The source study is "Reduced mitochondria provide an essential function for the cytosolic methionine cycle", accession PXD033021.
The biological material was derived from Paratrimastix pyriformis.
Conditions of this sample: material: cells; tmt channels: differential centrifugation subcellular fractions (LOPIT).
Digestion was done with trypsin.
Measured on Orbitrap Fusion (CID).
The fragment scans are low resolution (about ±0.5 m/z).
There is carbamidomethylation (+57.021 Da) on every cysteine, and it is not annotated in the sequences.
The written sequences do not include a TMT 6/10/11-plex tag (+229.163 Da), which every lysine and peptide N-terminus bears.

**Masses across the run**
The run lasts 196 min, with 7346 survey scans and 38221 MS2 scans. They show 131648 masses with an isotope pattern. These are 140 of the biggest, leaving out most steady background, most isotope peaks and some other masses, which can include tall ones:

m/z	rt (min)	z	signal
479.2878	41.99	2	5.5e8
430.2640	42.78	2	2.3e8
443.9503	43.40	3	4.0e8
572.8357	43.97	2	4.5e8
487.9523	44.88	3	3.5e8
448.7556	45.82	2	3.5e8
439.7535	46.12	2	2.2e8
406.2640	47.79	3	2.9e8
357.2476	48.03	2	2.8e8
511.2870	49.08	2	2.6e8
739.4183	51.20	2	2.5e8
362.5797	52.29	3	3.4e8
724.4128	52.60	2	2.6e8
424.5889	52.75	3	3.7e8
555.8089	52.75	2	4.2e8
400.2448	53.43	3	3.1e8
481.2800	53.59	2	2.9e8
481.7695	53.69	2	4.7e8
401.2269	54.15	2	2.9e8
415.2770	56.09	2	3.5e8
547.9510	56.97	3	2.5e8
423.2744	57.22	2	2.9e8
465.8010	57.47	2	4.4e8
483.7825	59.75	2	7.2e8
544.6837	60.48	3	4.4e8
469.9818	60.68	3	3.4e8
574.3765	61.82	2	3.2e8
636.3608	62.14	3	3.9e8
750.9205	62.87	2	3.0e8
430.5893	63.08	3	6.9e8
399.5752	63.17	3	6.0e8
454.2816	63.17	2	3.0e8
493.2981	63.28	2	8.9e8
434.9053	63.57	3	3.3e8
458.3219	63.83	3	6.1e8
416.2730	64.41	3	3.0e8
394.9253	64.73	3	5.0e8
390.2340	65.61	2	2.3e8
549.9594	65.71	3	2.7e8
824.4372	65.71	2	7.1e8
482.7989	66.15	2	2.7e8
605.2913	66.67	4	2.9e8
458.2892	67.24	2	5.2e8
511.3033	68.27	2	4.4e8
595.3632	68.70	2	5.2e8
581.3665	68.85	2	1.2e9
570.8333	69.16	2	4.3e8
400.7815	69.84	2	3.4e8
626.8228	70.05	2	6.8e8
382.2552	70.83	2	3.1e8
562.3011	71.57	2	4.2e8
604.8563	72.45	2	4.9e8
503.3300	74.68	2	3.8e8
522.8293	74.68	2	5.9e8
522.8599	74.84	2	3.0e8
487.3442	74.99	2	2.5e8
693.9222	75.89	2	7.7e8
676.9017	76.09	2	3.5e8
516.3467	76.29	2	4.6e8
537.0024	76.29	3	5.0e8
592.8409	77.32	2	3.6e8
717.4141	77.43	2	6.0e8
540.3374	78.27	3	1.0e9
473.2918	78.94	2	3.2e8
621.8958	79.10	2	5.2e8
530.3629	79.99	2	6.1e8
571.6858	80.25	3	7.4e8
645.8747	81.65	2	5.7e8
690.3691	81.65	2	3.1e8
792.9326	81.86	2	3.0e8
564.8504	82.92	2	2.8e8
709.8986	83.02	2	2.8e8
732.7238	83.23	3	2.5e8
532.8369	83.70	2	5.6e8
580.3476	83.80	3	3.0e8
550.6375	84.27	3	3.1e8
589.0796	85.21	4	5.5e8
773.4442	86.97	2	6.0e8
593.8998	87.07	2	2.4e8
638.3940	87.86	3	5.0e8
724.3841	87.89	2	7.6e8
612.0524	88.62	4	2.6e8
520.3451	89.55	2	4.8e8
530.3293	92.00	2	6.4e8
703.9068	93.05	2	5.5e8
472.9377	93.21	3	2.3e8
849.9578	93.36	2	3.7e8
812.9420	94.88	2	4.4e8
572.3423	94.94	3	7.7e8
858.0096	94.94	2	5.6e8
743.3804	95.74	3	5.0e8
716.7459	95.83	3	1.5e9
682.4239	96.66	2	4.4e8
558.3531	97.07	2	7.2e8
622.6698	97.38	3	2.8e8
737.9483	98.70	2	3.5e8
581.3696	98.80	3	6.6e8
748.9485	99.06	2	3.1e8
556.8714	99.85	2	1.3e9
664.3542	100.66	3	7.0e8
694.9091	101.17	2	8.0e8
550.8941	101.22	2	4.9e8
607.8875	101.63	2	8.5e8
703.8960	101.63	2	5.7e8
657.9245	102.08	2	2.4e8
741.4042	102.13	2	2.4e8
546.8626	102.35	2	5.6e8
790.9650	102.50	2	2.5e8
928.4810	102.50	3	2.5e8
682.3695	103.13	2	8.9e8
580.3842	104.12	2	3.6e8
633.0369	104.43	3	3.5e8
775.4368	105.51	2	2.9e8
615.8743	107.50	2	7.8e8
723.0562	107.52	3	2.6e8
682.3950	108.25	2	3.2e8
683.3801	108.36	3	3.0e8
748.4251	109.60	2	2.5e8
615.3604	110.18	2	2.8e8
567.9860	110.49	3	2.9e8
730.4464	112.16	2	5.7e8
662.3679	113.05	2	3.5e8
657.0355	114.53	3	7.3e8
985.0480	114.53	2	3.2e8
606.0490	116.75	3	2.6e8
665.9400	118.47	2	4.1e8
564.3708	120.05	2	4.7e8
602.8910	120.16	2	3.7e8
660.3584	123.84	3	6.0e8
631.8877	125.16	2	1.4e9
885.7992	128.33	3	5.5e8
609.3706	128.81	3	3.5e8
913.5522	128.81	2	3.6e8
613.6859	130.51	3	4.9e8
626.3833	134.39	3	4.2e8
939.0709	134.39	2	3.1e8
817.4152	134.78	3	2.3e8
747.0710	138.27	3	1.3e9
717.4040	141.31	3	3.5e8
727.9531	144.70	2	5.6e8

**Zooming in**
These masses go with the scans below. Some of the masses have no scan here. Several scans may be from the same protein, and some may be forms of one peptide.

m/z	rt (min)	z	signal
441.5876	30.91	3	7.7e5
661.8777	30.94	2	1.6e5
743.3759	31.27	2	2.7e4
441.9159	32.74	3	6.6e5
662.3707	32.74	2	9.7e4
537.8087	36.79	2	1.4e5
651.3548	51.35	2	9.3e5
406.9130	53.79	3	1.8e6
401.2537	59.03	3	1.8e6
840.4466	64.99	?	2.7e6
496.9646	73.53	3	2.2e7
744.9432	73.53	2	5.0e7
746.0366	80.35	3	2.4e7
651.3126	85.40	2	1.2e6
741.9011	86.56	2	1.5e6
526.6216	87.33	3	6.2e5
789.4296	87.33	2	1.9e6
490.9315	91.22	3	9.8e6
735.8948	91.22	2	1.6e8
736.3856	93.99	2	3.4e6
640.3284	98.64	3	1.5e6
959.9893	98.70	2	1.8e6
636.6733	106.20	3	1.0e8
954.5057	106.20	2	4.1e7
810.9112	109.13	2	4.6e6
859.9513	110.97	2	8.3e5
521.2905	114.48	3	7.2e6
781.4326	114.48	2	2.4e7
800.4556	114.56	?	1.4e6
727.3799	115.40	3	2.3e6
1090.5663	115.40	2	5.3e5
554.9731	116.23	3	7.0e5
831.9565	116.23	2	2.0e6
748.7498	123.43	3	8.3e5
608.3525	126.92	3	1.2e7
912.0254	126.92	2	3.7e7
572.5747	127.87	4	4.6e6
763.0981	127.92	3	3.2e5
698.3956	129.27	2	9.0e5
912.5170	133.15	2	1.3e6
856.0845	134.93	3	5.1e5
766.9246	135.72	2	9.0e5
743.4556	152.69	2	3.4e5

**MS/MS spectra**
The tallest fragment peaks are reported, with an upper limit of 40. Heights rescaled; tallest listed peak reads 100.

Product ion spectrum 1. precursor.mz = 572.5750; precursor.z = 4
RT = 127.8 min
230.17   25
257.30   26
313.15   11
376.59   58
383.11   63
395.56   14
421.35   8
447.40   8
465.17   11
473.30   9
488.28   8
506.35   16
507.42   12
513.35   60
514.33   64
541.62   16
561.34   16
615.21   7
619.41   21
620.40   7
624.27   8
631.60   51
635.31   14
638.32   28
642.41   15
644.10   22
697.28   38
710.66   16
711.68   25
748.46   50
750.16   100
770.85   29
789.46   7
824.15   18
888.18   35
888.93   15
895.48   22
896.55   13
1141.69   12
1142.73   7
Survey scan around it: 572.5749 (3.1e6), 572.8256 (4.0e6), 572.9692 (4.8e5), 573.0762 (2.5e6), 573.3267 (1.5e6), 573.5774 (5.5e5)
Ions assigned: 513.35: y2 +HK, 257.30: y2^2+, 642.41: y3 +E, 789.46: y4 +F, 631.60: y6^2+ +DK, 421.35: y6^3+, 697.28: y7^2+ +M, 465.17: y7^3+, 770.85: y8^2+ +F, 506.35: b2 +LY, 619.41: b3 +L, 748.46: b4 +E, 895.48: b5 +F, 1141.69: b7 +MD, 750.16: b8^2+ +K, 888.18: b10^2+ +FE, 638.32: b11^3+ +H, 624.27: y3-18, 488.28: b2-18, 620.40: b3 M+1, 896.55: b5 M+1, 1142.73: b7 M+1
What it could be:
- LYLEFMDKFEHK | 0.99
Protein: Vacuolar proton pump subunit B (PAPYR_10012, A0ABQ8U8N5)

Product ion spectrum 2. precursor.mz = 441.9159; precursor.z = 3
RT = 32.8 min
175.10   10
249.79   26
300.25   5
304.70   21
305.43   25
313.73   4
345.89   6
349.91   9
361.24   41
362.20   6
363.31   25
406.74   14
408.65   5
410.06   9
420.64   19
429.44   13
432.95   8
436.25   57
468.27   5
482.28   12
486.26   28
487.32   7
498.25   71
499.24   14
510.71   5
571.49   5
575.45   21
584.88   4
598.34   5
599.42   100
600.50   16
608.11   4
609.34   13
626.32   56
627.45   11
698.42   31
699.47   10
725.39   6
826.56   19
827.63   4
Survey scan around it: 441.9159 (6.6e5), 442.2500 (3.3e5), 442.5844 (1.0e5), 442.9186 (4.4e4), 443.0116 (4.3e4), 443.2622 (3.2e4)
Ions assigned: 175.10: y1 +R, 361.24: y3 +GQ[+0.9840], 498.25: y4 +H, 249.79: y4^2+, 626.32: y5 +Q, 313.73: y5^2+, 725.39: y6 +V, 363.31: y6^2+, 486.26: b3 +QAG, 599.42: b4 +L, 300.25: b4^2+, 698.42: b5 +V, 349.91: b5^2+, 826.56: b6 +Q, 482.28: b7^2+ +H, 510.71: b8^2+ +G, 575.45: b9^2+ +Q[+0.9840], 609.34: y5-17, 468.27: b3-18, 571.49: a4, 436.25: precursor-18^3+, 362.20: y3 M+1, 487.32: b3 M+1, 499.24: y4 M+1, 600.50: b4 M+1, 627.45: y5 M+1, 699.47: b5 M+1, 827.63: b6 M+1
What it could be:
- QAGLVQHGQ[+0.9840]R | 0.98
Protein: Vacuolar proton pump subunit B (PAPYR_10012, A0ABQ8U8N5)

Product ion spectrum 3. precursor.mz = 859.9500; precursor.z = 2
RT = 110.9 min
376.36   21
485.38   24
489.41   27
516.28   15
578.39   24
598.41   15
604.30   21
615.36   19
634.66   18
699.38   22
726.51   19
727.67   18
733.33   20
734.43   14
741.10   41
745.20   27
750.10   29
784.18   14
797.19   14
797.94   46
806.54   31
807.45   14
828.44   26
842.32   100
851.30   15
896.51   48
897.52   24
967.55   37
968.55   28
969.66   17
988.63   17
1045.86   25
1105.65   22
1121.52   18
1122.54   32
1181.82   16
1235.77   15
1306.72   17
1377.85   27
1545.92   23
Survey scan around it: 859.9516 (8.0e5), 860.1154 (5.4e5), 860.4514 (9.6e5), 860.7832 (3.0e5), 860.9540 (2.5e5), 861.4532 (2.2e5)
Ions assigned: 1121.52: y10, 485.38: b3 +LAA, 598.41: b4 +L, 726.51: b6 +GA, 733.33: y6-18, 851.30: precursor-18^2+
What it could be:
- LAALGALETECADR | 0.60
Protein: Cell envelope integrity protein TolA (PAPYR_3862, A0ABQ8US02), if the peptide is right

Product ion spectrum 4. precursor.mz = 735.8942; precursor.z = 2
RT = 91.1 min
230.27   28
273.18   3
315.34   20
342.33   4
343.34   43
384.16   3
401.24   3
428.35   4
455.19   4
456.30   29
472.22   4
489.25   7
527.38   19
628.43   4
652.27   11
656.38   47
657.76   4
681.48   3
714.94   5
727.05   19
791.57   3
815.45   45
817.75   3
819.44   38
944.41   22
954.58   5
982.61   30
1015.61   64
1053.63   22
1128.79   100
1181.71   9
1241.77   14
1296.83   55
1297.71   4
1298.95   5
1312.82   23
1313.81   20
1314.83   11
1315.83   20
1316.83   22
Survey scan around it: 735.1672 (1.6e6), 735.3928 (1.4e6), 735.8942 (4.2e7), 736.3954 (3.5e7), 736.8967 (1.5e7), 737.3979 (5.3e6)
Ions assigned: 489.25: y4, 652.27: y5 +Y, 815.45: y6 +Y, 944.41: y7 +E, 1015.61: y8 +A, 1128.79: y9 +I, 343.34: b1 +I, 456.30: b2 +I, 527.38: b3 +A, 656.38: b4 +E, 819.44: b5 +Y, 982.61: b6 +Y, 1053.63: b7 +A, 1181.71: b8 +Q, 1296.83: b9 +D, 273.18: y2-17, 401.24: y3-17, 472.22: y4-17, 315.34: a1, 428.35: a2, 628.43: a4, 791.57: a5, 954.58: a6, 727.05: precursor-18^2+, 1297.71: b9 M+1
What it could be:
- IIAEYYAQDR | 0.99
Protein: Vacuolar proton pump subunit B (PAPYR_10012, A0ABQ8U8N5)

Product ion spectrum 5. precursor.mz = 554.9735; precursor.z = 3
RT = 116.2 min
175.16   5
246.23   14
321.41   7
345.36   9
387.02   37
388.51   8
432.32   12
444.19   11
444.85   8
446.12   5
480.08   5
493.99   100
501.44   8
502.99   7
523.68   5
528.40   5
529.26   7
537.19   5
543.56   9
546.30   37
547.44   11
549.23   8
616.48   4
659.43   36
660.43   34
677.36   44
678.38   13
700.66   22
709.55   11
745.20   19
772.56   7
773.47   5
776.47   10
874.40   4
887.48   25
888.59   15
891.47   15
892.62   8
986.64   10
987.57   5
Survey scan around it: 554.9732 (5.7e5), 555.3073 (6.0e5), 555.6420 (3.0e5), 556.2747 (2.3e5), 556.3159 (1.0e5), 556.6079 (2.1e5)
Ions assigned: 175.16: y1 +R, 246.23: y2 +A, 345.36: y3 +V, 432.32: y4 +S, 546.30: y5 +N, 677.36: y6 +M, 776.47: y7 +V, 891.47: y8 +D, 502.99: y9^2+ +I, 501.44: b3 +TGI, 659.43: b5 +SA, 772.56: b6 +I, 387.02: b6^2+, 887.48: b7 +D, 444.19: b7^2+, 986.64: b8 +V, 493.99: b8^2+, 616.48: b10^2+ +MN, 709.55: b12^2+ +SV, 745.20: b13^2+ +A, 528.40: y5-18, 700.66: b12-18^2+, 549.23: precursor-18^3+, 547.44: y5 M+1, 678.38: y6 M+1, 888.59: b7 M+1, 892.62: y8 M+1
What it could be:
- TGISAIDVMNSVAR | 0.99
Protein: Vacuolar proton pump subunit B (PAPYR_10012, A0ABQ8U8N5)

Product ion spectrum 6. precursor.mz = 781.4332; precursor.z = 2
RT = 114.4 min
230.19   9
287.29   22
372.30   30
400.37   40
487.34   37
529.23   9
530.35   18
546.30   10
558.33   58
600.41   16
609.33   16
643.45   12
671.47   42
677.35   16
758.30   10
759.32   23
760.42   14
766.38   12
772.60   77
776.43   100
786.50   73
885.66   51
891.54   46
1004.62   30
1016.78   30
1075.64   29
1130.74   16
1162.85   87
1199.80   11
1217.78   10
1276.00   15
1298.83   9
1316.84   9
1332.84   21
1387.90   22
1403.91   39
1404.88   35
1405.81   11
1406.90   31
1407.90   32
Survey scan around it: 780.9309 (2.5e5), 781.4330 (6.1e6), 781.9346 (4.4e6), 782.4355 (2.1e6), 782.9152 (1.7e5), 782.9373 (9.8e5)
Compared with scan 5, this peptide measures about 101.05 Da lighter. The peaks in common include that scan's y5, y6, y7 and y8. Shifted by that mass: scan 5's b3 to 400.37 (b2 here), b5 to 558.33 (b4 here), b6 to 671.47 (b5 here), b7 to 786.50 (b6 here), b8 to 885.66 (b7 here).
Ions assigned: 546.30: y5, 677.35: y6 +M, 776.43: y7 +V, 891.54: y8 +D, 1004.62: y9 +I, 1075.64: y10 +A, 1162.85: y11 +S, 1276.00: y12 +I, 287.29: b1 +G, 400.37: b2 +I, 487.34: b3 +S, 558.33: b4 +A, 671.47: b5 +I, 786.50: b6 +D, 885.66: b7 +V, 1016.78: b8 +M, 1130.74: b9 +N, 1217.78: b10 +S, 1316.84: b11 +V, 1387.90: b12 +A, 759.32: y7-17, 1199.80: b10-18, 1298.83: b11-18, 372.30: a2, 530.35: a4, 643.45: a5, 529.23: y5-17 or y10-18^2+, 772.60: precursor-18^2+, 760.42: y7-17 M+1
What it could be:
- GISAIDVMNSVAR | 0.99
Protein: Vacuolar proton pump subunit B (PAPYR_10012, A0ABQ8U8N5)

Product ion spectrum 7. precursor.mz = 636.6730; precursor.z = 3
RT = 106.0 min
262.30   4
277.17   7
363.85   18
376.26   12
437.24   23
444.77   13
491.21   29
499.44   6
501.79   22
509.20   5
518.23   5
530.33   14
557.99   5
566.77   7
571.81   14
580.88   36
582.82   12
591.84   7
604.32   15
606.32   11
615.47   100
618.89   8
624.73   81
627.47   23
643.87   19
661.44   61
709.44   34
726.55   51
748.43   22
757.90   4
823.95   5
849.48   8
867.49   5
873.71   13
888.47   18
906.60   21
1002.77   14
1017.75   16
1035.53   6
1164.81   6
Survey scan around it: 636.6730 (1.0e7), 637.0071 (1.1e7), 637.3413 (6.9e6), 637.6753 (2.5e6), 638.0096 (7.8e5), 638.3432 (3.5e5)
Ions assigned: 262.30: y2 +SR, 376.26: y3 +N, 491.21: y4 +D, 604.32: y5 +I, 661.44: y6 +G, 748.43: y7 +S, 849.48: y8 +T, 906.60: y9 +G, 1035.53: y10 +E, 518.23: y10^2+, 591.84: y11^2+ +F, 499.44: b3 +AVV, 627.47: b4 +Q, 726.55: b5 +V, 363.85: b5^2+, 873.71: b6 +F, 1002.77: b7 +E, 530.33: b8^2+ +G, 580.88: b9^2+ +T, 624.73: b10^2+ +S, 709.44: b12^2+ +GI, 823.95: b14^2+ +DN, 867.49: b15^2+ +S, 888.47: y9-18, 444.77: y9-18^2+, 509.20: y10-18^2+, 582.82: y11-18^2+, 571.81: b9-18^2+, 615.47: b10-18^2+, 643.87: b11-18^2+, 757.90: b13-18^2+
What it could be:
- AVVQVFEGTSGIDNSR | 0.99
Protein: Vacuolar proton pump subunit B (PAPYR_10012, A0ABQ8U8N5)

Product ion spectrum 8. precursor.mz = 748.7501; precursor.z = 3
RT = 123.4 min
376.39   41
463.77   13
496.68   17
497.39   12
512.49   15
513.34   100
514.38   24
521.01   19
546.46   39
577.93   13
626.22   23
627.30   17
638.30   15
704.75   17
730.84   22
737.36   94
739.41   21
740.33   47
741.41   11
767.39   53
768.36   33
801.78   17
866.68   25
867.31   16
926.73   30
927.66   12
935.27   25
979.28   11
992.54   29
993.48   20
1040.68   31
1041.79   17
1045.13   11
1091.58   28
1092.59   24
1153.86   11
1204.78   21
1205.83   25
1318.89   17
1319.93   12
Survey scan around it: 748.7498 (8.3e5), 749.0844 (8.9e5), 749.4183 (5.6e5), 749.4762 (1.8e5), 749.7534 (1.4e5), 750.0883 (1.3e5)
Ions assigned: 376.39: y1 +K, 513.34: y2 +H, 740.33: y4 +NI, 926.73: y5 +W, 463.77: y5^2+, 1040.68: y6 +N, 521.01: y6^2+, 1153.86: y7 +I, 638.30: b3 +FFN, 767.39: b4 +E, 992.54: b6 +PQ, 1091.58: b7 +V, 546.46: b7^2+, 1204.78: b8 +I, 1318.89: b9 +N, 866.68: b12^2+ +WNI, 935.27: b13^2+ +H, 739.41: y10^2+ or a4, 514.38: y2 M+1, 741.41: y4 M+1, 768.36: b4 M+1, 927.66: y5 M+1, 993.48: b6 M+1, 1041.79: y6 M+1, 1092.59: b7 M+1, 1319.93: b9 M+1
What it could be:
- FFNEPQVINWNIHK | 0.99
Protein: O-ureido-D-serine cyclo-ligase (PAPYR_1461, A0ABQ8URQ4)

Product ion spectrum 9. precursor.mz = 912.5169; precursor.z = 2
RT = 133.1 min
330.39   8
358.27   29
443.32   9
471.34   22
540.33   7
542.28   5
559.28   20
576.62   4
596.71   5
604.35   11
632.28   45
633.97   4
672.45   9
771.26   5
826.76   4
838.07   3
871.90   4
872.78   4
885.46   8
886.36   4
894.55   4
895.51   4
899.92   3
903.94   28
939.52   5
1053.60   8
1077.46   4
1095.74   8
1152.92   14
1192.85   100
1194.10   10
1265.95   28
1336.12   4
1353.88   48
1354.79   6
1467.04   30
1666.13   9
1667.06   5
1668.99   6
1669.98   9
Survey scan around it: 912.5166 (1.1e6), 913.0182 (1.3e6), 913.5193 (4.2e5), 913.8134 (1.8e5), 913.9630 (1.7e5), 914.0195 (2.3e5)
Ions assigned: 559.28: y5, 672.45: y6 +L, 885.46: y8 +NV, 443.32: y8^2+, 1095.74: y10 +PI, 1192.85: y11 +P, 632.28: b3 +Q[+0.9840]IC, 939.52: b6 +PPI, 1053.60: b7 +N, 1152.92: b8 +V, 1265.95: b9 +L, 358.27: y3-17, 542.28: y5-17, 604.35: a3, 886.36: y8 M+1
What it could be:
- Q[+0.9840]ICPPINVLPSLSR | 0.50
Protein: Vacuolar proton pump subunit B (PAPYR_10012, A0ABQ8U8N5), if the peptide is right

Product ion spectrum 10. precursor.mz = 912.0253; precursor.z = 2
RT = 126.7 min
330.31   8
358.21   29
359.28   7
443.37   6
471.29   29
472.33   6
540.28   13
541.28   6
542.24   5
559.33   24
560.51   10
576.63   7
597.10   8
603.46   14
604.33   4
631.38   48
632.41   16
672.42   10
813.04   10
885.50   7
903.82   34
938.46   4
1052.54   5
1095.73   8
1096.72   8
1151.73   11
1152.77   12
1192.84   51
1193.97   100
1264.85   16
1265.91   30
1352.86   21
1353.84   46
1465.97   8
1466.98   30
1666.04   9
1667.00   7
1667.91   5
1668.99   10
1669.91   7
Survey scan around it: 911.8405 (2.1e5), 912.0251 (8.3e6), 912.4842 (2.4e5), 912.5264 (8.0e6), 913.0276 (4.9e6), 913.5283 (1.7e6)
Ions assigned: 559.33: y5, 672.42: y6 +L, 885.50: y8 +NV, 1095.73: y10 +PI, 1192.84: y11 +P, 597.10: y11^2+, 1352.86: y12 +C, 1465.97: y13 +I, 358.21: b1 +Q, 471.29: b2 +I, 631.38: b3 +C, 938.46: b6 +PPI, 1052.54: b7 +N, 1151.73: b8 +V, 1264.85: b9 +L, 330.31: a1, 603.46: a3, 359.28: b1 M+1, 472.33: b2 M+1, 560.51: y5 M+1, 632.41: b3 M+1
What it could be:
- QICPPINVLPSLSR | 0.99
Protein: Vacuolar proton pump subunit B (PAPYR_10012, A0ABQ8U8N5)

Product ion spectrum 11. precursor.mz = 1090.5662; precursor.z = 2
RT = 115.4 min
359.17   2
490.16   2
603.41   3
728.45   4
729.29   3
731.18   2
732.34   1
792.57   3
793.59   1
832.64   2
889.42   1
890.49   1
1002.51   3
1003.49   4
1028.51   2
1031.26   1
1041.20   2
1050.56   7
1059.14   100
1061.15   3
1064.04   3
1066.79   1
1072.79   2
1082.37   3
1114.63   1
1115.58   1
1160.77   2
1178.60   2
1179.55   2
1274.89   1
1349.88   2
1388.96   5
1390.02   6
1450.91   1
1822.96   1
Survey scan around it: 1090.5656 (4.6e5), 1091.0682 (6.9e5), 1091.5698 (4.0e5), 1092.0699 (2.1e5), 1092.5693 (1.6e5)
Ions assigned: 792.57: y7, 359.17: b1 +E, 603.41: b3 +MI, 832.64: b5 +QT, 1388.96: b11, 1003.49: y9-17, 793.59: y7 M+1
What it could be:
- EMIQTGISAIDVM[+15.9949]NSVAR | 0.99
Protein: Vacuolar proton pump subunit B (PAPYR_10012, A0ABQ8U8N5)

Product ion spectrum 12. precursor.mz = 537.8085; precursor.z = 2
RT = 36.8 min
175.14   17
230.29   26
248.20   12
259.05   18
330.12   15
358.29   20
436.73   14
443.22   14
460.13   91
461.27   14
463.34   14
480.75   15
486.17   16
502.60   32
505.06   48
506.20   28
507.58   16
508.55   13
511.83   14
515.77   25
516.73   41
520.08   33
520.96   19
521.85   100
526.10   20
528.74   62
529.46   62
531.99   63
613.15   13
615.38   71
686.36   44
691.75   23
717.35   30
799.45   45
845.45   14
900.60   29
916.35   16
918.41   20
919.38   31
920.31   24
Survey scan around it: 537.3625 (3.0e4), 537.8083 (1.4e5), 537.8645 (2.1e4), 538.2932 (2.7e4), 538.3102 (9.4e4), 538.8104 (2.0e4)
Ions assigned: 175.14: y1 +R, 460.13: y4 +ALT, 717.35: y6 +QE, 358.29: b1 +Q, 486.17: b2 +Q, 615.38: b3 +E, 686.36: b4 +A, 799.45: b5 +L, 900.60: b6 +T, 259.05: y2-17, 443.22: y4-17, 330.12: a1, 528.74: precursor-18^2+, 461.27: y4 M+1
What it could be:
- QQEALTR | 0.80
Protein: Cell envelope integrity protein TolA (PAPYR_3862, A0ABQ8US02), if the peptide is right

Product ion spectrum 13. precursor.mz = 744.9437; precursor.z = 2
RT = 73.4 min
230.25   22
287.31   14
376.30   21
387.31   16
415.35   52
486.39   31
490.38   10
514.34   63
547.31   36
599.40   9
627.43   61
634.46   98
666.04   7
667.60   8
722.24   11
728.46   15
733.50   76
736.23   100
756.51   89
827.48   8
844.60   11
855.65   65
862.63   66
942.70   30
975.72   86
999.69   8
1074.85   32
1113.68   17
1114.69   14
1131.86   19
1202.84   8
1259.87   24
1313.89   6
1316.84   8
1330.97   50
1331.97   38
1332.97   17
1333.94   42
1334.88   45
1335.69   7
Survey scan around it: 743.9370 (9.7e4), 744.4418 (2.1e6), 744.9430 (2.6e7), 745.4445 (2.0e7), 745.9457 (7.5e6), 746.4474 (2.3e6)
Ions assigned: 376.30: y1 +K, 490.38: y2 +N, 547.31: y3 +G, 634.46: y4 +S, 733.50: y5 +V, 862.63: y6 +E, 975.72: y7 +L, 1074.85: y8 +V, 1202.84: y9 +Q, 287.31: b1 +G, 415.35: b2 +Q, 514.34: b3 +V, 627.43: b4 +L, 756.51: b5 +E, 855.65: b6 +V, 942.70: b7 +S, 999.69: b8 +G, 1113.68: b9 +N, 844.60: y6-18, 387.31: a2, 486.39: a3, 599.40: a4, 728.46: a5, 827.48: a6, 736.23: precursor-18^2+, 1114.69: b9 M+1
What it could be:
- GQVLEVSGNK | 0.99
Protein: Vacuolar proton pump subunit B (PAPYR_10012, A0ABQ8U8N5)

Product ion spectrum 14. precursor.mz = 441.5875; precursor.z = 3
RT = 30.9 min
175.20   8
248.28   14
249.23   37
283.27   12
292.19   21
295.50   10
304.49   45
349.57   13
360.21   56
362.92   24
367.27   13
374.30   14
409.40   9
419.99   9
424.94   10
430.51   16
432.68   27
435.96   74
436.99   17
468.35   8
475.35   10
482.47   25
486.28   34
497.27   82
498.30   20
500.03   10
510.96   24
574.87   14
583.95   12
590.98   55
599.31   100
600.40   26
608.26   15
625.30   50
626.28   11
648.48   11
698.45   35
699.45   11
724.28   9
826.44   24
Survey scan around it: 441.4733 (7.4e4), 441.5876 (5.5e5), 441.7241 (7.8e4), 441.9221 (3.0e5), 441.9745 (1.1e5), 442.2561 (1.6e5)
Relative to scan 2, this peptide measures about 0.99 Da lighter. The peaks in common include scan 2's b4, b5, b5^2+, b6, b7^2+, b8^2+, y1 and y6^2+.
Ions assigned: 175.20: y1 +R, 360.21: y3 +GQ, 497.27: y4 +H, 249.23: y4^2+, 625.30: y5 +Q, 724.28: y6 +V, 362.92: y6^2+, 486.28: b3 +QAG, 599.31: b4 +L, 698.45: b5 +V, 349.57: b5^2+, 826.44: b6 +Q, 482.47: b7^2+ +H, 510.96: b8^2+ +G, 574.87: b9^2+ +Q, 608.26: y5-17, 468.35: b3-18, 435.96: precursor-18^3+, 498.30: y4 M+1, 600.40: b4 M+1, 626.28: y5 M+1, 699.45: b5 M+1
What it could be:
- QAGLVQHGQR | 0.99
Protein: Vacuolar proton pump subunit B (PAPYR_10012, A0ABQ8U8N5)

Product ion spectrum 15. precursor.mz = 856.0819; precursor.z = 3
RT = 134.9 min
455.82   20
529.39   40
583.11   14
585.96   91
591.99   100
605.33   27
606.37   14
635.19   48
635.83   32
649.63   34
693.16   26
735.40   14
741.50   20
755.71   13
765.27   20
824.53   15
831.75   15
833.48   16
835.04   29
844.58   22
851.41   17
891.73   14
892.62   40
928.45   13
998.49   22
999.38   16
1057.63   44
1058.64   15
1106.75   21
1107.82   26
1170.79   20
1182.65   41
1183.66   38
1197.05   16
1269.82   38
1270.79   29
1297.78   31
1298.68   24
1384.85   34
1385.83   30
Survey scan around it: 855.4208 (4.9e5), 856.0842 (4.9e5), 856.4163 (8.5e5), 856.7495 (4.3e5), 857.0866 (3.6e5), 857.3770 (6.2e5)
Ions assigned: 851.41: y7, 998.49: y8 +F, 1182.65: y10 +PS, 591.99: y10^2+, 1297.78: y11 +D, 649.63: y11^2+, 755.71: y13^2+ +LV, 765.27: b5, 928.45: b6 +Y, 1057.63: b7 +E, 1170.79: b8 +L, 1269.82: b9 +V, 1384.85: b10 +D, 693.16: b10^2+, 741.50: b11^2+ +P, 1197.05: b19^2+, 833.48: y7-18, 583.11: y10-18^2+, 999.38: y8 M+1, 1058.64: b7 M+1, 1183.66: y10 M+1, 1270.79: b9 M+1, 1298.68: y11 M+1, 1385.83: b10 M+1
What it could be:
- YDVASYELVDPSFGTNEQFR | 0.90
Protein: Neopullulanase 2 (PAPYR_9306, A0ABQ8UE99)

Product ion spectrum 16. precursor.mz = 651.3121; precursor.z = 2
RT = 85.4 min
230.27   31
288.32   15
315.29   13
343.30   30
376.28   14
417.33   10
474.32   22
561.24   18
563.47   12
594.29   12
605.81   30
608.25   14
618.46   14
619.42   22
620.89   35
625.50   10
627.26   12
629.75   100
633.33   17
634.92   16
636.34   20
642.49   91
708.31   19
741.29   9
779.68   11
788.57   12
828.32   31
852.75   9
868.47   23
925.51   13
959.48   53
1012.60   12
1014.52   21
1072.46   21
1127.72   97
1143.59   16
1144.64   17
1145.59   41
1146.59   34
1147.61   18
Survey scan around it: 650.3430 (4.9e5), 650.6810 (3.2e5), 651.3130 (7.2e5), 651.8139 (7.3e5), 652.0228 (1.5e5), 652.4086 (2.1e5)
Ions assigned: 594.29: y5, 741.29: y6 +F, 828.32: y7 +S, 959.48: y8 +M, 343.30: b1 +L, 474.32: b2 +M, 561.24: b3 +S, 708.31: b4 +F, 868.47: b5 +C, 925.51: b6 +G, 1012.60: b7 +S, 1127.72: b8 +D, 315.29: a1, 642.49: precursor-18^2+
What it could be:
- LMSFCGSDR | 0.99
Protein: Neopullulanase 2 (PAPYR_9306, A0ABQ8UE99)

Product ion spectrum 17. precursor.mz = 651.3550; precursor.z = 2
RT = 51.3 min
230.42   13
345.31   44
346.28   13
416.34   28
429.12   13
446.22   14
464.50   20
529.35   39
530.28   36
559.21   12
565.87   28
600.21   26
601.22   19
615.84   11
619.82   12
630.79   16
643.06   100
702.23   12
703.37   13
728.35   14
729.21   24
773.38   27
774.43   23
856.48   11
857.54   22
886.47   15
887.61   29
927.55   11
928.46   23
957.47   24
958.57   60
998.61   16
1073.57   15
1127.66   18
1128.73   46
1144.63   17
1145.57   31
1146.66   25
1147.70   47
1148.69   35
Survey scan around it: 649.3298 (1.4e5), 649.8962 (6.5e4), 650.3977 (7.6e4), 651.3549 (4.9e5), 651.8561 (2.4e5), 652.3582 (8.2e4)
Ions assigned: 446.22: y4, 702.23: y6 +QQ, 773.38: y7 +A, 886.47: y8 +L, 957.47: y9 +A, 345.31: b1 +D, 416.34: b2 +A, 529.35: b3 +L, 600.21: b4 +A, 728.35: b5 +Q, 856.48: b6 +Q, 927.55: b7 +A, 998.61: b8 +A, 1127.66: b9 +E
What it could be:
- DALAQQAAER | 0.99
Protein: Cell envelope integrity protein TolA (PAPYR_3862, A0ABQ8US02)

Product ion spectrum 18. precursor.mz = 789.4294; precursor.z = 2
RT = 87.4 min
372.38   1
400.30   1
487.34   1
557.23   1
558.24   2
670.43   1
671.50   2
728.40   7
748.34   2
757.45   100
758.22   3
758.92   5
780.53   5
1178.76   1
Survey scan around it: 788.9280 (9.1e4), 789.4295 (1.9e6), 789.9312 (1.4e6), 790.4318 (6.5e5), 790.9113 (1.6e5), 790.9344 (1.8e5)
Compared with scan 6, the neutral mass is about 15.99 Da heavier. Recurring here: scan 6's b2, b3 and b5.
Ions assigned: 400.30: b2 +GI, 487.34: b3 +S, 671.50: b5 +AI, 372.38: a2, 780.53: precursor-18^2+
What it could be:
- GISAIDVM[+15.9949]NSVAR | 0.90
Protein: Vacuolar proton pump subunit B (PAPYR_10012, A0ABQ8U8N5)

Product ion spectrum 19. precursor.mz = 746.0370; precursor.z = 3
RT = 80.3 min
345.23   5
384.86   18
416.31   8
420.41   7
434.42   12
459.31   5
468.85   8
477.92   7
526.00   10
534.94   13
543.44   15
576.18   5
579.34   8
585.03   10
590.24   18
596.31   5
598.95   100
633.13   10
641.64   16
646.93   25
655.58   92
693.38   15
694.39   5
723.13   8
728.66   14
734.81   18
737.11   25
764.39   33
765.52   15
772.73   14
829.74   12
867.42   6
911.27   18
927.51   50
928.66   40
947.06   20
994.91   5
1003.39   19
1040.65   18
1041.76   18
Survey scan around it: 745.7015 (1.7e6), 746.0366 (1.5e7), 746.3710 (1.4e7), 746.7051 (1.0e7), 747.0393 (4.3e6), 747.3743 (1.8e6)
Ions assigned: 345.23: y3 +IGR, 416.31: y4 +A, 693.38: y6 +NY, 764.39: y7 +A, 927.51: y8 +Y, 1040.65: y9 +L, 585.03: y10^2+ +Q, 734.81: y13^2+ +VSN, 459.31: b2 +ND, 596.31: b3 +H, 384.86: b5^2+ +GD, 867.42: b6 +V, 434.42: b6^2+, 477.92: b7^2+ +S, 534.94: b8^2+ +N, 598.95: b9^2+ +Q, 655.58: b10^2+ +L, 737.11: b11^2+ +Y, 772.73: b12^2+ +A, 829.74: b13^2+ +N, 911.27: b14^2+ +Y, 1003.39: b16^2+ +AI, 694.39: y6 M+1, 765.52: y7 M+1
What it could be:
- NDHGDVSNQLYANYAIGR | 0.99
Protein: Vacuolar proton pump subunit B (PAPYR_10012, A0ABQ8U8N5)

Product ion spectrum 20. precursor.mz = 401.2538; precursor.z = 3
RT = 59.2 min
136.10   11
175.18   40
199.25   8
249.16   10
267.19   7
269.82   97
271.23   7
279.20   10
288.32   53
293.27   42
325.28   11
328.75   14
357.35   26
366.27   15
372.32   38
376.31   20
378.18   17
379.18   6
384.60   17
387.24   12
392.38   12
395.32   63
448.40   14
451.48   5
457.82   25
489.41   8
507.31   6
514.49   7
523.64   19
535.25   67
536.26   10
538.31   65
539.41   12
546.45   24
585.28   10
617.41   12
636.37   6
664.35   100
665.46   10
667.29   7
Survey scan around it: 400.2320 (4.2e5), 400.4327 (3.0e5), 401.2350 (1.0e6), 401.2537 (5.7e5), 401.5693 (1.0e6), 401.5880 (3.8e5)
Ions assigned: 376.31: y1 +K, 489.41: y2 +L, 546.45: y3 +G, 617.41: y4 +A, 378.18: y5^2+ +H, 448.40: b2 +FA, 585.28: b3 +H, 293.27: b3^2+, 328.75: b4^2+ +A, 357.35: b5^2+ +G, 395.32: precursor-18^3+
What it could be:
- FAHAGLK | 0.80
Protein: O-ureido-D-serine cyclo-ligase (PAPYR_1461, A0ABQ8URQ4), if the peptide is right

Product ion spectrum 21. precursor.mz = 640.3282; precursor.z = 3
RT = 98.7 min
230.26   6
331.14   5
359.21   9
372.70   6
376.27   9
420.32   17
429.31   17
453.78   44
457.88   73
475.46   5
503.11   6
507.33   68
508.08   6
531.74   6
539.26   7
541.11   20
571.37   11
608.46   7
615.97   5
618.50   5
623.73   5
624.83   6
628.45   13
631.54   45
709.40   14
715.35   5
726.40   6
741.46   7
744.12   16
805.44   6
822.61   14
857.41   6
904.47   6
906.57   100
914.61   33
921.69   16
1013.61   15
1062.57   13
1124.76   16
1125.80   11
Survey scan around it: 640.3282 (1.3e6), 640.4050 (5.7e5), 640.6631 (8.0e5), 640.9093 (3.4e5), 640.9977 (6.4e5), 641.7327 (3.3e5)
Ions assigned: 906.57: y7, 453.78: y7^2+, 1062.57: y9 +GV, 531.74: y9^2+, 857.41: b7, 429.31: b7^2+, 914.61: b8 +G, 457.88: b8^2+, 1013.61: b9 +V, 507.33: b9^2+, 744.12: y13-18^2+
What it could be:
- AGGVETIGVPDDQFER | 0.90
Protein: Neopullulanase 2 (PAPYR_9306, A0ABQ8UE99)

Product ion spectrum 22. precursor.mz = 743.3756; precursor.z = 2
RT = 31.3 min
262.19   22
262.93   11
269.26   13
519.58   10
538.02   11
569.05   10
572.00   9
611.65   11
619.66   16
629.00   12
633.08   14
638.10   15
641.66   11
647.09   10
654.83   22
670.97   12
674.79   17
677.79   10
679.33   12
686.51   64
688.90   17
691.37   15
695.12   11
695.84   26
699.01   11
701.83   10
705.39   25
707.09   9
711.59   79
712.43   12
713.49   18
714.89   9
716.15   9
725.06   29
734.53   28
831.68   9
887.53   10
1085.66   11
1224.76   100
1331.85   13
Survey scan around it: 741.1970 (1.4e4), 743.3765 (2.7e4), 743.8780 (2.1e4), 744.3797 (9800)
Ions assigned: 262.19: y2 +SR, 519.58: y5 +AAD, 711.59: b5, 1224.76: b10, 734.53: precursor-18^2+, 712.43: b5 M+1
What it could be:
- AHMAAQQAADSR | 0.90
Protein: Cell envelope integrity protein TolA (PAPYR_3862, A0ABQ8US02)

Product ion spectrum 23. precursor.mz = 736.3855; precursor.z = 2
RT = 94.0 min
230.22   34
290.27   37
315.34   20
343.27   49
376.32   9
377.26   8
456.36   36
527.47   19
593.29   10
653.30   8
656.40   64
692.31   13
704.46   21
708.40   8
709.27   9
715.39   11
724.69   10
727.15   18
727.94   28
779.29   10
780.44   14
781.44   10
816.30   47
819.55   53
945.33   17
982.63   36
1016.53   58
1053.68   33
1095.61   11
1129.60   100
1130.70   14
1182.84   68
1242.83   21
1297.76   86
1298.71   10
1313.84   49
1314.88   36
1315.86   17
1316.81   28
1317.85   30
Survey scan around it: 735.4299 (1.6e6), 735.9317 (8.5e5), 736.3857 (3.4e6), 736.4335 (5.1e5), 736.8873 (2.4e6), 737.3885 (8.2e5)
Relative to scan 4, this peptide measures about 0.98 Da heavier. Shared peaks include that scan's b1, b2, b3, b4, b5, b6 and b7.
Ions assigned: 290.27: y2 +DR, 653.30: y5 +YAQ[+0.9840], 816.30: y6 +Y, 945.33: y7 +E, 1016.53: y8 +A, 1129.60: y9 +I, 343.27: b1 +I, 456.36: b2 +I, 527.47: b3 +A, 656.40: b4 +E, 819.55: b5 +Y, 982.63: b6 +Y, 1053.68: b7 +A, 1182.84: b8 +Q[+0.9840], 1297.76: b9 +D, 315.34: a1, 1130.70: y9 M+1, 1298.71: b9 M+1
What it could be:
- IIAEYYAQ[+0.9840]DR | 0.99
Protein: Vacuolar proton pump subunit B (PAPYR_10012, A0ABQ8U8N5)

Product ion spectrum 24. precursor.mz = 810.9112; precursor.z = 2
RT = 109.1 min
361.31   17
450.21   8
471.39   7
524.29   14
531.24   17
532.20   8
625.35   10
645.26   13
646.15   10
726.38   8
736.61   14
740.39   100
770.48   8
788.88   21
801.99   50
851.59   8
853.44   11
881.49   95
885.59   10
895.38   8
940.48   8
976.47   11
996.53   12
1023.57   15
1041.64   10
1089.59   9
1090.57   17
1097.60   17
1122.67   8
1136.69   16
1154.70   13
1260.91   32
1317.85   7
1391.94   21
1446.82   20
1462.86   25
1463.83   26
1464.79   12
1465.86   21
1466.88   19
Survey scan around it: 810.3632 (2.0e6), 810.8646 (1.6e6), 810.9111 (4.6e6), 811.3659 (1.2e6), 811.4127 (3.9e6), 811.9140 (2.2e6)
Ions assigned: 881.49: y7, 996.53: y8 +D, 1097.60: y9 +T, 361.31: b1 +M, 524.29: b2 +Y, 625.35: b3 +T, 740.39: b4 +D, 853.44: b5 +L, 940.48: b6 +S, 1041.64: b7 +T, 1154.70: b8 +I, 1317.85: b9 +Y, 1446.82: b10 +E, 450.21: y3-17, 1023.57: b7-18, 1136.69: b8-18, 801.99: precursor-18^2+
What it could be:
- MYTDLSTIYER | 0.99
Protein: Vacuolar proton pump subunit B (PAPYR_10012, A0ABQ8U8N5)

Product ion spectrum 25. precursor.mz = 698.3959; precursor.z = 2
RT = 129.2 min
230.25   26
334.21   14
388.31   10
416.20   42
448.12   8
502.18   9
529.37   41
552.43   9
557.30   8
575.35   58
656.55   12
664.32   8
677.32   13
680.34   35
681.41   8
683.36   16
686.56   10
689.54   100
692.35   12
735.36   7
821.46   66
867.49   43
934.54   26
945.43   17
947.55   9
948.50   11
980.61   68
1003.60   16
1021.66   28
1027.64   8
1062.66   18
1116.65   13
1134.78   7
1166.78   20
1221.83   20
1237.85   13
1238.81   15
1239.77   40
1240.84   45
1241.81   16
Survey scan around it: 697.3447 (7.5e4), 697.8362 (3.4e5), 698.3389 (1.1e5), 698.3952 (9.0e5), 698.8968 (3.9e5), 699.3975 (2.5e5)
Ions assigned: 575.35: y5, 867.49: y7 +YE, 980.61: y8 +L, 416.20: b1 +W, 529.37: b2 +L, 692.35: b3 +Y, 821.46: b4 +E, 934.54: b5 +L, 1021.66: b6 +S, 1134.78: b7 +L, 1221.83: b8 +S, 557.30: y5-18, 1003.60: b6-18, 1116.65: b7-18, 388.31: a1, 664.32: a3, 689.54: precursor-18^2+
What it could be:
- WLYELSLSR | 0.99
Protein: Neopullulanase 2 (PAPYR_9306, A0ABQ8UE99)

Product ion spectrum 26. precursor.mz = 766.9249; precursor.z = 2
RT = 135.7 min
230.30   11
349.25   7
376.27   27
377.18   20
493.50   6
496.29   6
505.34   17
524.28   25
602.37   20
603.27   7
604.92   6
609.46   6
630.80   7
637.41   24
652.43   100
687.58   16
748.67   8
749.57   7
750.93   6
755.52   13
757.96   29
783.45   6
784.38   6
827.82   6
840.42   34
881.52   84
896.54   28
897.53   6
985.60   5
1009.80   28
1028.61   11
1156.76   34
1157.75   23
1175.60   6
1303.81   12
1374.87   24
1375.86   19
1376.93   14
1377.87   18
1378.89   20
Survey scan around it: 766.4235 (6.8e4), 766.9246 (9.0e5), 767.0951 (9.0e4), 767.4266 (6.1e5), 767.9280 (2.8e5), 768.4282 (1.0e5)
Ions assigned: 376.27: y1 +K, 505.34: y2 +E, 652.43: y3 +F, 896.54: y5 +ED, 1156.76: y7 +FL, 524.28: b2 +FF, 637.41: b3 +L, 881.52: b5 +ED, 1028.61: b6 +F, 349.25: a1, 609.46: a3, 757.96: precursor-18^2+, 897.53: y5 M+1, 1157.75: y7 M+1
What it could be:
- FFLEDFEK | 0.99
Protein: Vacuolar proton pump subunit B (PAPYR_10012, A0ABQ8U8N5)

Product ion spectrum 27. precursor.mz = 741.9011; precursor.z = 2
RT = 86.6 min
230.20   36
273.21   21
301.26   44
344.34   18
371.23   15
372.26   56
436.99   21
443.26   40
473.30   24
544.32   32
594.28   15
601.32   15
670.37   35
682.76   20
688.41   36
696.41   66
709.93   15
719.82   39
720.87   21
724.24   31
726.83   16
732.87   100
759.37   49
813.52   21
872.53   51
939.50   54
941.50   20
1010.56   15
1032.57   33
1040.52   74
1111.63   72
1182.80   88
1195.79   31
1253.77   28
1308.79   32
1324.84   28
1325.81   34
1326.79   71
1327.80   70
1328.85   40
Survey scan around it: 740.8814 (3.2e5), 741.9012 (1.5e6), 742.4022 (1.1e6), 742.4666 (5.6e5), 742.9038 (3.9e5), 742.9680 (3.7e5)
Ions assigned: 939.50: y8, 1040.52: y9 +T, 1111.63: y10 +A, 1182.80: y11 +A, 301.26: b1 +A, 372.26: b2 +A, 443.26: b3 +A, 544.32: b4 +T, 601.32: b5 +G, 688.41: b6 +S, 759.37: b7 +A, 872.53: b8 +L, 1032.57: b9 +C, 1308.79: b11 +YL, 594.28: y4-17, 670.37: b6-18, 273.21: a1, 344.34: a2, 732.87: precursor-18^2+
What it could be:
- AAATGSALCYLR | 0.99
Protein: Neopullulanase 2 (PAPYR_9306, A0ABQ8UE99)

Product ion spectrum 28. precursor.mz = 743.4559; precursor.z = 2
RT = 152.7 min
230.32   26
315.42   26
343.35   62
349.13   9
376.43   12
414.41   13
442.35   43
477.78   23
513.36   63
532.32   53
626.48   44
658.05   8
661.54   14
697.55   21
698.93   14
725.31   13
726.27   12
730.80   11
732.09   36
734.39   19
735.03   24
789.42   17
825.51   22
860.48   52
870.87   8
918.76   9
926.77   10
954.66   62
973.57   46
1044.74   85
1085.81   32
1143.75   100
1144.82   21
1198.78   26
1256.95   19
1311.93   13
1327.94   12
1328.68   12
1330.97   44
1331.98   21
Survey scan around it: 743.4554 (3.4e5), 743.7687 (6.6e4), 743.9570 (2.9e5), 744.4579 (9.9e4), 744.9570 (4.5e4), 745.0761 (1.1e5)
Ions assigned: 532.32: y4, 661.54: y5 +E, 789.42: y6 +Q, 860.48: y7 +A, 973.57: y8 +L, 1044.74: y9 +A, 1143.75: y10 +V, 343.35: b1 +L, 442.35: b2 +V, 513.36: b3 +A, 626.48: b4 +L, 697.55: b5 +A, 825.51: b6 +Q, 954.66: b7 +E, 1085.81: b8 +M, 1198.78: b9 +L, 1311.93: b10 +L, 315.42: a1, 414.41: a2, 734.39: precursor-18^2+, 1144.82: y10 M+1
What it could be:
- LVALAQEMLLR | 0.99
Protein: Cell envelope integrity protein TolA (PAPYR_3862, A0ABQ8US02)

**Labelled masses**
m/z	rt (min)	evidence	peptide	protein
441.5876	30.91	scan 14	QAGLVQHGQR	Vacuolar proton pump subunit B (A0ABQ8U8N5)
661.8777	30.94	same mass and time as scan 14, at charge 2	QAGLVQHGQR	Vacuolar proton pump subunit B (A0ABQ8U8N5)
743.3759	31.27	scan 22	AHMAAQQAADSR	Cell envelope integrity protein TolA (A0ABQ8US02)
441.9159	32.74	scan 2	QAGLVQHGQ[+0.9840]R	Vacuolar proton pump subunit B (A0ABQ8U8N5)
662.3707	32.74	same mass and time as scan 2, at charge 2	QAGLVQHGQ[+0.9840]R	Vacuolar proton pump subunit B (A0ABQ8U8N5)
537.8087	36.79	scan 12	QQEALTR (uncertain)	Cell envelope integrity protein TolA (A0ABQ8US02), if the peptide is right
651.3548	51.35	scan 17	DALAQQAAER	Cell envelope integrity protein TolA (A0ABQ8US02)
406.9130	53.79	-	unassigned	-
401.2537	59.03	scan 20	FAHAGLK (uncertain)	O-ureido-D-serine cyclo-ligase (A0ABQ8URQ4), if the peptide is right
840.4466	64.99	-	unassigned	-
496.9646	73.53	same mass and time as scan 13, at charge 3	GQVLEVSGNK	Vacuolar proton pump subunit B (A0ABQ8U8N5)
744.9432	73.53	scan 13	GQVLEVSGNK	Vacuolar proton pump subunit B (A0ABQ8U8N5)
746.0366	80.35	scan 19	NDHGDVSNQLYANYAIGR	Vacuolar proton pump subunit B (A0ABQ8U8N5)
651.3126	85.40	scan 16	LMSFCGSDR	Neopullulanase 2 (A0ABQ8UE99)
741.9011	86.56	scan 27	AAATGSALCYLR	Neopullulanase 2 (A0ABQ8UE99)
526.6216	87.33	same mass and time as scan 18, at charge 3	GISAIDVM[+15.9949]NSVAR	Vacuolar proton pump subunit B (A0ABQ8U8N5)
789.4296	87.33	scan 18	GISAIDVM[+15.9949]NSVAR	Vacuolar proton pump subunit B (A0ABQ8U8N5)
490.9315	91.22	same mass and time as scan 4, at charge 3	IIAEYYAQDR	Vacuolar proton pump subunit B (A0ABQ8U8N5)
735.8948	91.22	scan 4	IIAEYYAQDR	Vacuolar proton pump subunit B (A0ABQ8U8N5)
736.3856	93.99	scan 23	IIAEYYAQ[+0.9840]DR	Vacuolar proton pump subunit B (A0ABQ8U8N5)
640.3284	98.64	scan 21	AGGVETIGVPDDQFER	Neopullulanase 2 (A0ABQ8UE99)
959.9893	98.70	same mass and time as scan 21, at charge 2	AGGVETIGVPDDQFER	Neopullulanase 2 (A0ABQ8UE99)
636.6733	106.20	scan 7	AVVQVFEGTSGIDNSR	Vacuolar proton pump subunit B (A0ABQ8U8N5)
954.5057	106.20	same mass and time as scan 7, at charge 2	AVVQVFEGTSGIDNSR	Vacuolar proton pump subunit B (A0ABQ8U8N5)
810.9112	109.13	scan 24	MYTDLSTIYER	Vacuolar proton pump subunit B (A0ABQ8U8N5)
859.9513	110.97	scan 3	LAALGALETECADR (uncertain)	Cell envelope integrity protein TolA (A0ABQ8US02), if the peptide is right
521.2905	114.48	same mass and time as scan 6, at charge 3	GISAIDVMNSVAR	Vacuolar proton pump subunit B (A0ABQ8U8N5)
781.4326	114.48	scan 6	GISAIDVMNSVAR	Vacuolar proton pump subunit B (A0ABQ8U8N5)
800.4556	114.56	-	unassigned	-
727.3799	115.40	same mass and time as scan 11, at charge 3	EMIQTGISAIDVM[+15.9949]NSVAR	Vacuolar proton pump subunit B (A0ABQ8U8N5)
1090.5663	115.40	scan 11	EMIQTGISAIDVM[+15.9949]NSVAR	Vacuolar proton pump subunit B (A0ABQ8U8N5)
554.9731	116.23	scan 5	TGISAIDVMNSVAR	Vacuolar proton pump subunit B (A0ABQ8U8N5)
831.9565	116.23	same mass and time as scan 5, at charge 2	TGISAIDVMNSVAR	Vacuolar proton pump subunit B (A0ABQ8U8N5)
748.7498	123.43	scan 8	FFNEPQVINWNIHK	O-ureido-D-serine cyclo-ligase (A0ABQ8URQ4)
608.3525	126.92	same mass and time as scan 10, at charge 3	QICPPINVLPSLSR	Vacuolar proton pump subunit B (A0ABQ8U8N5)
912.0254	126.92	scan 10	QICPPINVLPSLSR	Vacuolar proton pump subunit B (A0ABQ8U8N5)
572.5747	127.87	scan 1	LYLEFMDKFEHK	Vacuolar proton pump subunit B (A0ABQ8U8N5)
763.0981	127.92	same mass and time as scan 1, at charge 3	LYLEFMDKFEHK	Vacuolar proton pump subunit B (A0ABQ8U8N5)
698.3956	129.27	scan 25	WLYELSLSR	Neopullulanase 2 (A0ABQ8UE99)
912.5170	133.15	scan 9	Q[+0.9840]ICPPINVLPSLSR (only a guess)	Vacuolar proton pump subunit B (A0ABQ8U8N5), if the peptide is right
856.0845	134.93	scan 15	YDVASYELVDPSFGTNEQFR	Neopullulanase 2 (A0ABQ8UE99)
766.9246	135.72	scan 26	FFLEDFEK	Vacuolar proton pump subunit B (A0ABQ8U8N5)
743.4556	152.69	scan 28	LVALAQEMLLR	Cell envelope integrity protein TolA (A0ABQ8US02)

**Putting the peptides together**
- Scans 1, 2, 4, 5, 6, 7, 10, 11, 13, 14, 18, 19, 23, 24 and 26: 12 peptides of Vacuolar proton pump subunit B (PAPYR_10012, A0ABQ8U8N5). These scans cover residues 42-67, 126-143, 167-176, 200-207, 284-294, 344-357, 370-387, 407-418 and 456-465 of its 470 residues. Scan 9 may belong here too.
- Scans 15, 16, 21, 25 and 27: 5 peptides of Neopullulanase 2 (PAPYR_9306, A0ABQ8UE99). These scans cover residues 67-75, 286-305, 349-357, 637-652 and 745-756 of its 1003 residues.
- Scans 17, 22 and 28: 3 peptides of Cell envelope integrity protein TolA (PAPYR_3862, A0ABQ8US02). These scans cover residues 574-585, 1110-1119 and 2336-2346 of its 2457 residues. Scans 3 and 12 may belong here too.